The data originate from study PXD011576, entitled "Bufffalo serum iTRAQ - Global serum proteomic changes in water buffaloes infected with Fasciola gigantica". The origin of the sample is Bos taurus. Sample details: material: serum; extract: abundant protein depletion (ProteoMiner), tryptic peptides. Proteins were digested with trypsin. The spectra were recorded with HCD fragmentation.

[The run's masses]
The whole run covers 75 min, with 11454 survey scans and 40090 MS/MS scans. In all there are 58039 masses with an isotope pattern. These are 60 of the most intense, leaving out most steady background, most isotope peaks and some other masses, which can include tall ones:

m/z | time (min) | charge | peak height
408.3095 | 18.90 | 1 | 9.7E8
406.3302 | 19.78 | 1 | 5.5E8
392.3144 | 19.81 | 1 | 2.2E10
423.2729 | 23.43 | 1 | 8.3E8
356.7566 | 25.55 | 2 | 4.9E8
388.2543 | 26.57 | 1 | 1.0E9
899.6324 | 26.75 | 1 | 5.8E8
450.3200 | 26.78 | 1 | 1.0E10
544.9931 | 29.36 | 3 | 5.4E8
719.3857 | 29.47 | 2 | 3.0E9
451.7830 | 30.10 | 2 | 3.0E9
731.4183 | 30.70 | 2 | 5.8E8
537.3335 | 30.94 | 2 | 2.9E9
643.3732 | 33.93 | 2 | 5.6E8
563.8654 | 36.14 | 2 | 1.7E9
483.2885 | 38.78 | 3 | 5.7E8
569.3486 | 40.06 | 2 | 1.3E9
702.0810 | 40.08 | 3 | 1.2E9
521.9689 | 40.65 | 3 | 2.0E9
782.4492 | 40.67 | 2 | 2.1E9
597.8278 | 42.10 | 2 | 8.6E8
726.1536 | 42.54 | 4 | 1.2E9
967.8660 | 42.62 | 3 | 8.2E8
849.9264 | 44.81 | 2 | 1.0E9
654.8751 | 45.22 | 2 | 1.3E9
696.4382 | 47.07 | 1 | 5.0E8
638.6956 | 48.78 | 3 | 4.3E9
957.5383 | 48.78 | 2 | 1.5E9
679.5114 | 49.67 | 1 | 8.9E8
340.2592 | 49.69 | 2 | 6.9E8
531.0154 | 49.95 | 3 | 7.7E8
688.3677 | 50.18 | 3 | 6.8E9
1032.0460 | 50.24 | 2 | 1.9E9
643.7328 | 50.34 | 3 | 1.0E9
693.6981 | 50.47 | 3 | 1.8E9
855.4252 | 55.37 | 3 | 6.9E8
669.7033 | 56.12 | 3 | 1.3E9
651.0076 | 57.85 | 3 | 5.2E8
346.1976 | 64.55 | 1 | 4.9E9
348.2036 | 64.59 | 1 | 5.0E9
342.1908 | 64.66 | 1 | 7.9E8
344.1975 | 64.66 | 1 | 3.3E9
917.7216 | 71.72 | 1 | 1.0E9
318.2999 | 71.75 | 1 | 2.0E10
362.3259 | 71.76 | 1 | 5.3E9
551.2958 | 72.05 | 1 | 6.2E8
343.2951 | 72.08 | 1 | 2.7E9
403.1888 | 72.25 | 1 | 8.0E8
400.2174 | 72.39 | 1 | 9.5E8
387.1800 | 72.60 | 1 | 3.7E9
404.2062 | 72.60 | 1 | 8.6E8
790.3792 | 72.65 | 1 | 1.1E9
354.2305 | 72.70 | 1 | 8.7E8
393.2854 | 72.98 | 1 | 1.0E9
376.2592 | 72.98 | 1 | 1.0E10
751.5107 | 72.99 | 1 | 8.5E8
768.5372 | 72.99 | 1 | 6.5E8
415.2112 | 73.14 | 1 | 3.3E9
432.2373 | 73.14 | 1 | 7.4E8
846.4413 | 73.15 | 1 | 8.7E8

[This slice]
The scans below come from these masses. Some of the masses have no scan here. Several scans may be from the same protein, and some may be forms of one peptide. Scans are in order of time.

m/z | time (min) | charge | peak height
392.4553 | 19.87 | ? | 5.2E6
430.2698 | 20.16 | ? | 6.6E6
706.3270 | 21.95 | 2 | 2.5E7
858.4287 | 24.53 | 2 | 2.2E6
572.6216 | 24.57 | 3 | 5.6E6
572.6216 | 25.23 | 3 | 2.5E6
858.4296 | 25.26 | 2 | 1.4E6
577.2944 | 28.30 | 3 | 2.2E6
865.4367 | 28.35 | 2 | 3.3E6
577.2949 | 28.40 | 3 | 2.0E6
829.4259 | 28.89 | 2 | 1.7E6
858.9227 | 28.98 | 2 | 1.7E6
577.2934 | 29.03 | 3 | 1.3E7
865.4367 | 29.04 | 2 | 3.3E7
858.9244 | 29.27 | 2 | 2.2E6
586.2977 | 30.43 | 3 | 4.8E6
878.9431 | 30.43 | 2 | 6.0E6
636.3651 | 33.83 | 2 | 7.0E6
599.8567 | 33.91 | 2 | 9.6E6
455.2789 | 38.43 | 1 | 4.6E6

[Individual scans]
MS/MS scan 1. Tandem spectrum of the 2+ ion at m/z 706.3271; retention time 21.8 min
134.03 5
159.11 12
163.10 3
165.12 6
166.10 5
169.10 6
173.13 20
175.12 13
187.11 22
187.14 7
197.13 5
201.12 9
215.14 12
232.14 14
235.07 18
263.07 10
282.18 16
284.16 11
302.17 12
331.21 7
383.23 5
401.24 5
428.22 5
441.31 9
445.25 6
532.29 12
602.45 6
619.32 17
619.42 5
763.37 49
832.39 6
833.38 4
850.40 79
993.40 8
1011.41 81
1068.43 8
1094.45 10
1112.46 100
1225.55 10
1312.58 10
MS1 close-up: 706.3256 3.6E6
Fragment assignments:
  175.12 y1
  232.14 y2
  331.21 y3
  445.25 y4
  532.29 y5
  619.32 y6
  763.37 y8
  850.40 y9
  1011.41 y10
  1112.46 y11
  1225.55 y12
  1312.58 y13
  187.11 b2
  401.24 b4
  428.22 y4-NH3
  832.39 y9-H2O
  833.38 y9-NH3
  993.40 y10-H2O
  1094.45 y11-H2O
  169.10 b2-H2O
  282.18 b3-H2O
  383.23 b4-H2O
  159.11 a2
  173.13 int SI-CO
  187.14 int IT-CO
  197.13 int IT-H2O
  201.12 int SI
  215.14 int IT
  235.07 int TC[+58.0055]-CO
  263.07 int TC[+58.0055]
  284.16 int SIT-H2O
  302.17 int SIT
Leading candidate: VSITC[+58.0055]SGSSSNVGR (prob. 0.90)
Protein: a variant or close relative of Ig-like domain-containing protein (A6H7J7, Bos taurus)

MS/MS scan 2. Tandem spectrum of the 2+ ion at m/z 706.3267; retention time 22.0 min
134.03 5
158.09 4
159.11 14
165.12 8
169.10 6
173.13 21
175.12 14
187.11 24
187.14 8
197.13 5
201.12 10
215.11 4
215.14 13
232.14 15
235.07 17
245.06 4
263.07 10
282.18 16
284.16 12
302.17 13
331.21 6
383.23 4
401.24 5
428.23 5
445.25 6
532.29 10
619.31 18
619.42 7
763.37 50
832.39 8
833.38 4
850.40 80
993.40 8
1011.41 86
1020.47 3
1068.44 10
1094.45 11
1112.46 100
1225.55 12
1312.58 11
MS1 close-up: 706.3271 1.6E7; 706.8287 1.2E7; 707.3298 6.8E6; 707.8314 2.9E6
Same precursor as scan 1 and at about the same time. Recurring here: scan 1's y5, y6, y8, y9, y10, y11, y12 and y13.
Fragment assignments:
  175.12 y1
  232.14 y2
  331.21 y3
  445.25 y4
  532.29 y5
  619.31 y6
  763.37 y8
  850.40 y9
  1011.41 y10
  1112.46 y11
  1225.55 y12
  1312.58 y13
  187.11 b2
  401.24 b4
  158.09 y1-NH3
  215.11 y2-NH3
  428.23 y4-NH3
  832.39 y9-H2O
  993.40 y10-H2O
  1094.45 y11-H2O
  169.10 b2-H2O
  282.18 b3-H2O
  383.23 b4-H2O
  159.11 a2
  173.13 int SI-CO
  187.14 int IT-CO
  197.13 int IT-H2O
  201.12 int SI
  215.14 int IT
  235.07 int TC[+58.0055]-CO
  245.06 int TC[+58.0055]-H2O
  263.07 int TC[+58.0055]
  284.16 int SIT-H2O
  302.17 int SIT
Leading candidate: VSITC[+58.0055]SGSSSNVGR (prob. 0.90)
Protein: a variant or close relative of Ig-like domain-containing protein (A6H7J7, Bos taurus)

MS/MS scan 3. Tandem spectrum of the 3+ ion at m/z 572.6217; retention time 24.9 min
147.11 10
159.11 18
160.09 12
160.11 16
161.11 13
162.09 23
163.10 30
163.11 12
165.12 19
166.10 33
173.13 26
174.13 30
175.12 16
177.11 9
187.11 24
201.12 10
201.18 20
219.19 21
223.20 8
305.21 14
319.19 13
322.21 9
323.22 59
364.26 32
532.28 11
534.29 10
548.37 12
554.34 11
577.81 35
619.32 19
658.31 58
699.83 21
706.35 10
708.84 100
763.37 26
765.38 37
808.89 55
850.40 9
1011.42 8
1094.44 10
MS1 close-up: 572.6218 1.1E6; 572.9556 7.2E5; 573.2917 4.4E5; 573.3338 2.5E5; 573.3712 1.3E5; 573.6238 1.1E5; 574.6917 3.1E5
Relative to scan 1, this peptide measures about 304.20 Da heavier. Recurring here: that scan's y1, y5, y6, y8, y9 and y10.
Fragment assignments:
  175.12 y1
  532.28 y5
  619.32 y6
  706.35 y7
  763.37 y8
  850.40 y9
  1011.42 y10
  1094.44 y11-H2O
Leading candidate: [+304.2054]-VSITC[+58.0055]SGSSSNVGR (prob. 0.90)
Protein: a variant or close relative of Ig-like domain-containing protein (A6H7J7, Bos taurus)

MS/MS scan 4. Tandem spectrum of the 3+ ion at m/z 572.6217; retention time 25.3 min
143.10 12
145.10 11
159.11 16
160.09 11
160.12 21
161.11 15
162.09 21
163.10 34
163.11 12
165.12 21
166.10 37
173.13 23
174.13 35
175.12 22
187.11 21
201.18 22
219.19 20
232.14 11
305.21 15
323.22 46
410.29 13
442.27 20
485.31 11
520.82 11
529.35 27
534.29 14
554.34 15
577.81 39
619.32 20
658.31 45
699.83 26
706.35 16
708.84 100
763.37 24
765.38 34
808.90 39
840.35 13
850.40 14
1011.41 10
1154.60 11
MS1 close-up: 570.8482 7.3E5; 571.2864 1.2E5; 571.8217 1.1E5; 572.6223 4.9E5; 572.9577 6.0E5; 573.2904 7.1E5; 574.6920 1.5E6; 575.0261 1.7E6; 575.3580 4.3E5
The same precursor as scan 3 and at about the same time. The peaks in common include that scan's y1, y6, y7, y8, y9 and y10.
Fragment assignments:
  175.12 y1
  232.14 y2
  619.32 y6
  706.35 y7
  763.37 y8
  850.40 y9
  1011.41 y10
  305.21 tag ion
Leading candidate: [+304.2054]-VSITC[+58.0055]SGSSSNVGR (prob. 0.90)
Protein: a variant or close relative of Ig-like domain-containing protein (A6H7J7, Bos taurus)

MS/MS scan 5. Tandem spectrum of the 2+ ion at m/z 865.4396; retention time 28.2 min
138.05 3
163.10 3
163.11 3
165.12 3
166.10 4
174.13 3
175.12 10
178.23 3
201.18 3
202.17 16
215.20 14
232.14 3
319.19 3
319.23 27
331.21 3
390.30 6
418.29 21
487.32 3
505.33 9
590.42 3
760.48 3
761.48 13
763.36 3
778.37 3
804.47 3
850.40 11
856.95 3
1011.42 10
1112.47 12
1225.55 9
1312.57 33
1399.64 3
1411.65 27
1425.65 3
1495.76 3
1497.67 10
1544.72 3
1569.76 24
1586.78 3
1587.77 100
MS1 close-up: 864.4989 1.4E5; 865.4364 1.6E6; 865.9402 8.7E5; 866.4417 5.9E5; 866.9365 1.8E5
Fragment assignments:
  175.12 y1
  232.14 y2
  331.21 y3
  763.36 y8
  850.40 y9
  1011.42 y10
  1112.47 y11
  1225.55 y12
  1312.57 y13
  418.29 b1
  505.33 b2
  1399.64 b11
  487.32 b2-H2O
  390.30 a1
  590.42 a3
Leading candidate: [+304.2054]-ISITC[+58.0055]SGSSSNVGR (prob. 0.90)
Protein: a variant or close relative of Ig-like domain-containing protein (A6H7J7, Bos taurus)

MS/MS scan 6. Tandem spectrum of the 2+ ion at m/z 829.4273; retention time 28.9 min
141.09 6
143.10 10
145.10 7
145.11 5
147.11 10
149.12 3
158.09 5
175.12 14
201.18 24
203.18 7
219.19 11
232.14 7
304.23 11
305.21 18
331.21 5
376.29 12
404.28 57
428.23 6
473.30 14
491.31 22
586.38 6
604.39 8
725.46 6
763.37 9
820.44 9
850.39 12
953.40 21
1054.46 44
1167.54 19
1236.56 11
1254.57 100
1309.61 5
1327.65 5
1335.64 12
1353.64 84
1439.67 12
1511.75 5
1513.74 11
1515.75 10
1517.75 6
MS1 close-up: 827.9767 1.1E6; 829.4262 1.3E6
Relative to scan 3, this peptide measures about 58.00 Da lighter. The peaks in common include scan 3's y1, y8 and y9. Shifted by that mass: that scan's y10 to 953.40.
Fragment assignments:
  175.12 y1
  232.14 y2
  331.21 y3
  763.37 y8
  850.39 y9
  953.40 y10
  1054.46 y11
  1167.54 y12
  1254.57 y13
  404.28 b1
  491.31 b2
  604.39 b3
  1327.65 b11
  158.09 y1-NH3
  428.23 y4-NH3
  1236.56 y13-H2O
  473.30 b2-H2O
  586.38 b3-H2O
  1309.61 b11-H2O
  376.29 a1
  305.21 tag ion
Leading candidate: [+304.2054]-VSITCSGSSSNVGR (prob. 0.90)
Protein: a variant or close relative of Ig-like domain-containing protein (A6H7J7, Bos taurus)

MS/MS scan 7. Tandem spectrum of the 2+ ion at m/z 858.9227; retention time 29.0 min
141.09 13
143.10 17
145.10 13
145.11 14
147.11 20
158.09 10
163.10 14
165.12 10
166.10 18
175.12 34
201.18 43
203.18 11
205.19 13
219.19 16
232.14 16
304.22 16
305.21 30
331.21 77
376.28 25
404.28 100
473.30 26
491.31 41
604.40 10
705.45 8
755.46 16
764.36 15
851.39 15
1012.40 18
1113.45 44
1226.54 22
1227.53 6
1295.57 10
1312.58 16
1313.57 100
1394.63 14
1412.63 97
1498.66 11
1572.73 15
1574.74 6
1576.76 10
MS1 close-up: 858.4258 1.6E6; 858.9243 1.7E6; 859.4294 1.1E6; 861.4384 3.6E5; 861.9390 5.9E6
Relative to scan 3, the neutral mass is about 0.99 Da heavier. The peaks in common include scan 3's y1. Moved by the same mass: that scan's y8 to 764.36, y9 to 851.39, y10 to 1012.40.
Fragment assignments:
  175.12 y1
  232.14 y2
  331.21 y3
  764.36 y8
  851.39 y9
  1012.40 y10
  1113.45 y11
  1226.54 y12
  1313.57 y13
  404.28 b1
  491.31 b2
  604.40 b3
  705.45 b4
  158.09 y1-NH3
  1295.57 y13-H2O
  473.30 b2-H2O
  376.28 a1
Leading candidate: [+304.2054]-VSITC[+58.0055]SGSSSN[+0.9840]VGR (prob. 0.90)
Protein: a variant or close relative of Ig-like domain-containing protein (A6H7J7, Bos taurus)

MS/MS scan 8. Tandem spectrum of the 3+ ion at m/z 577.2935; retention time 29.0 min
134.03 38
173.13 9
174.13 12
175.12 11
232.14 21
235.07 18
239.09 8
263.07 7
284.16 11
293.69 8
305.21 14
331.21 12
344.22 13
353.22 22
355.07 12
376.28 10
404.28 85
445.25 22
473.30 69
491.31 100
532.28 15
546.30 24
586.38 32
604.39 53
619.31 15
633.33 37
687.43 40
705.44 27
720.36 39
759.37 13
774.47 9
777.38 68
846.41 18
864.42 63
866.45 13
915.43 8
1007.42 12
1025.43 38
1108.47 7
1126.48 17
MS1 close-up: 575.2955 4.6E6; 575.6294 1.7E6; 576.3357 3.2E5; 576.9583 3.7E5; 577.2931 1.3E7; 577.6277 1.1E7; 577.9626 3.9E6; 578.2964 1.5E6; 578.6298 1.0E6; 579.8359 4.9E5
Fragment assignments:
  175.12 y1
  232.14 y2
  546.30 y5
  633.33 y6
  720.36 y7
  777.38 y8
  864.42 y9
  1025.43 y10
  1126.48 y11
  404.28 b1
  491.31 b2
  604.39 b3
  705.44 b4
  759.37 y8-H2O
  846.41 y9-H2O
  1007.42 y10-H2O
  1108.47 y11-H2O
  473.30 b2-H2O
  586.38 b3-H2O
  687.43 b4-H2O
  376.28 a1
  235.07 int TC[+58.0055]-CO
  263.07 int TC[+58.0055]
Leading candidate: [+304.2054]-VSITC[+58.0055]SGSSSNIGR (prob. 0.90)
Protein: a variant or close relative of Ig-like domain-containing protein (A6H7J7, Bos taurus)

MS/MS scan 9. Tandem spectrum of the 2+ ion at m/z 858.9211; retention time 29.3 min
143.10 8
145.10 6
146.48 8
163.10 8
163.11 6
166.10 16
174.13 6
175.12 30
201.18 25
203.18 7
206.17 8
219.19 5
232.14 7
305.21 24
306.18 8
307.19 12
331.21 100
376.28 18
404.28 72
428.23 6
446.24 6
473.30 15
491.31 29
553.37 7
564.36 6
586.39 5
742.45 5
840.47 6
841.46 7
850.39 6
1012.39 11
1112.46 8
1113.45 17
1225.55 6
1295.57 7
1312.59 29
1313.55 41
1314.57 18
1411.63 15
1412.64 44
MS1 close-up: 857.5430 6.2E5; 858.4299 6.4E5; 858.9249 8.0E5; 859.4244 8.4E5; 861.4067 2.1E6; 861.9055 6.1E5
Same precursor as scan 7 and at about the same time. Recurring here: scan 7's b1, b2, y1, y2, y3, y10, y11 and y13.
Fragment assignments:
  175.12 y1
  232.14 y2
  331.21 y3
  446.24 y4
  1012.39 y10
  1113.45 y11
  1313.55 y13
  404.28 b1
  491.31 b2
  428.23 y4-H2O
  1295.57 y13-H2O
  473.30 b2-H2O
  586.39 b3-H2O
  376.28 a1
  850.39 prec-NH3 2+
  305.21 tag ion
Leading candidate: [+304.2054]-VSITC[+58.0055]SGSSSN[+0.9840]VGR (prob. 0.90)
Protein: a variant or close relative of Ig-like domain-containing protein (A6H7J7, Bos taurus)

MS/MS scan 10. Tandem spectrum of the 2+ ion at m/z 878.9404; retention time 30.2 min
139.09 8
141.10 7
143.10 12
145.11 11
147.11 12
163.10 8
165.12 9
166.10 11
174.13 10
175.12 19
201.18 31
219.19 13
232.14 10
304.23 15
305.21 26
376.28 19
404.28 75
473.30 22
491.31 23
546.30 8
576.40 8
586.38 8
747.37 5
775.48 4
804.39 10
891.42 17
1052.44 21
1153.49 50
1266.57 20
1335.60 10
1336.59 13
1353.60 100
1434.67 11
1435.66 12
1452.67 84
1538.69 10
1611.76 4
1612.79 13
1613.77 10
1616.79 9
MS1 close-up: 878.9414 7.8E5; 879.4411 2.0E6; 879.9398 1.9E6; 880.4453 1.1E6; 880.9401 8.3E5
Fragment assignments:
  175.12 y1
  232.14 y2
  747.37 y7
  804.39 y8
  891.42 y9
  1052.44 y10
  1153.49 y11
  1266.57 y12
  1353.60 y13
  404.28 b1
  491.31 b2
  1335.60 y13-H2O
  1336.59 y13-NH3
  473.30 b2-H2O
  586.38 b3-H2O
  376.28 a1
  576.40 a3
  305.21 tag ion
Leading candidate: [+304.2054]-VSITC[+58.0055]SGSSNNIGR (prob. 0.90)
Protein: a variant or close relative of Ig-like domain-containing protein (A6H7J7, Bos taurus)

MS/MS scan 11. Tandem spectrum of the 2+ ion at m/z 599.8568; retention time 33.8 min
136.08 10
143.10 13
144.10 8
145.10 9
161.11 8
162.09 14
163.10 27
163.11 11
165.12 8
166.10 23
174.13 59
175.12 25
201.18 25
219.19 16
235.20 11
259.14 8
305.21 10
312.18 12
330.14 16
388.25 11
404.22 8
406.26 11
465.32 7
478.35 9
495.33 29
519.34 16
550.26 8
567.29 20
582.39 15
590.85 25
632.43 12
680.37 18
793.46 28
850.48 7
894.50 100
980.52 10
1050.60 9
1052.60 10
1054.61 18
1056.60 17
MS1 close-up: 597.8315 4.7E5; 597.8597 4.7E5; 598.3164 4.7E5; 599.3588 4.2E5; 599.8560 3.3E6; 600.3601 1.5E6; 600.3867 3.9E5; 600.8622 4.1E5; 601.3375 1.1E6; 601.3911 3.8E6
Fragment assignments:
  175.12 y1
  404.22 y4
  567.29 y5
  680.37 y6
  793.46 y7
  406.26 b1
  519.34 b2
  632.43 b3
  259.14 y2-NH3
  550.26 y5-NH3
  590.85 prec-H2O 2+
  136.08 imm(Y)
  305.21 tag ion
Leading candidate: (itraq8)-TLIYGATR (prob. 0.99)
Protein: a variant or close relative of Ig-like domain-containing protein (A6H7J7, Bos taurus)

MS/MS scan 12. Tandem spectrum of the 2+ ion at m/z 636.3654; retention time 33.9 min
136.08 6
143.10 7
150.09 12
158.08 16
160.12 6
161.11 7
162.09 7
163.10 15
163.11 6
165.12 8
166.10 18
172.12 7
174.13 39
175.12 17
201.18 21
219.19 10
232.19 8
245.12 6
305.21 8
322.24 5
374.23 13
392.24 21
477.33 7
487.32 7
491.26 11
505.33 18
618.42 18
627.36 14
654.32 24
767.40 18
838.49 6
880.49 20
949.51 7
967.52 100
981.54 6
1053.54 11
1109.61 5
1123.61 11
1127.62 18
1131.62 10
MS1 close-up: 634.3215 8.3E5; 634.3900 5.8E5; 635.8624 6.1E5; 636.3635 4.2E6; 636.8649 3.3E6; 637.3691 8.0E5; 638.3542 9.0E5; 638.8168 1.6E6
Fragment assignments:
  175.12 y1
  491.26 y5
  654.32 y6
  767.40 y7
  880.49 y8
  392.24 b1
  505.33 b2
  618.42 b3
  838.49 b5
  245.12 y2-NH3
  487.32 b2-H2O
  477.33 a2
  627.36 prec-H2O 2+
  136.08 imm(Y)
  305.21 tag ion
Leading candidate: (itraq8)-SLIYGATSR (prob. 0.99)
Protein: a variant or close relative of Ig-like domain-containing protein (A6H7J7, Bos taurus)

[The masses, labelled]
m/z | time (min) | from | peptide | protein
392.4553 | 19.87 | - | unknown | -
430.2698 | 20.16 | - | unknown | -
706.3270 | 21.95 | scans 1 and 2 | VSITC[+58.0055]SGSSSNVGR | a variant or close relative of Ig-like domain-containing protein (A6H7J7)
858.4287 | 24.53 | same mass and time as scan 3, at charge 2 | [+304.2054]-VSITC[+58.0055]SGSSSNVGR | a variant or close relative of Ig-like domain-containing protein (A6H7J7)
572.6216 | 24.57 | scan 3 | [+304.2054]-VSITC[+58.0055]SGSSSNVGR | a variant or close relative of Ig-like domain-containing protein (A6H7J7)
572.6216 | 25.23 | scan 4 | [+304.2054]-VSITC[+58.0055]SGSSSNVGR | a variant or close relative of Ig-like domain-containing protein (A6H7J7)
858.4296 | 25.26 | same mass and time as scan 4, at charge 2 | [+304.2054]-VSITC[+58.0055]SGSSSNVGR | a variant or close relative of Ig-like domain-containing protein (A6H7J7)
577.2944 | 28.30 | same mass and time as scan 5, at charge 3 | [+304.2054]-ISITC[+58.0055]SGSSSNVGR | a variant or close relative of Ig-like domain-containing protein (A6H7J7)
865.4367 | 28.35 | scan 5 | [+304.2054]-ISITC[+58.0055]SGSSSNVGR | a variant or close relative of Ig-like domain-containing protein (A6H7J7)
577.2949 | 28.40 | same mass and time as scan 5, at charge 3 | [+304.2054]-ISITC[+58.0055]SGSSSNVGR | a variant or close relative of Ig-like domain-containing protein (A6H7J7)
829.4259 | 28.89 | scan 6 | [+304.2054]-VSITCSGSSSNVGR | a variant or close relative of Ig-like domain-containing protein (A6H7J7)
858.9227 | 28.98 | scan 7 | [+304.2054]-VSITC[+58.0055]SGSSSN[+0.9840]VGR | a variant or close relative of Ig-like domain-containing protein (A6H7J7)
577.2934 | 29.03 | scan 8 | [+304.2054]-VSITC[+58.0055]SGSSSNIGR | a variant or close relative of Ig-like domain-containing protein (A6H7J7)
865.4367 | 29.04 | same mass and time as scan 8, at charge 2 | [+304.2054]-VSITC[+58.0055]SGSSSNIGR | a variant or close relative of Ig-like domain-containing protein (A6H7J7)
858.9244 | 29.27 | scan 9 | [+304.2054]-VSITC[+58.0055]SGSSSN[+0.9840]VGR | a variant or close relative of Ig-like domain-containing protein (A6H7J7)
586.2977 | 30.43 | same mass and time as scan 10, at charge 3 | [+304.2054]-VSITC[+58.0055]SGSSNNIGR | a variant or close relative of Ig-like domain-containing protein (A6H7J7)
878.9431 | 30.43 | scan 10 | [+304.2054]-VSITC[+58.0055]SGSSNNIGR | a variant or close relative of Ig-like domain-containing protein (A6H7J7)
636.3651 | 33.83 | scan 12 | (itraq8)-SLIYGATSR | a variant or close relative of Ig-like domain-containing protein (A6H7J7)
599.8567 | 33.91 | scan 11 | (itraq8)-TLIYGATR | a variant or close relative of Ig-like domain-containing protein (A6H7J7)
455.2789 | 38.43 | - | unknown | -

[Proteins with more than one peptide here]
- Scans 1, 2, 3, 4, 5, 6, 7, 8, 9, 10, 11 and 12: 6 peptides of Ig-like domain-containing protein (A6H7J7, Bos taurus) or of its close relatives.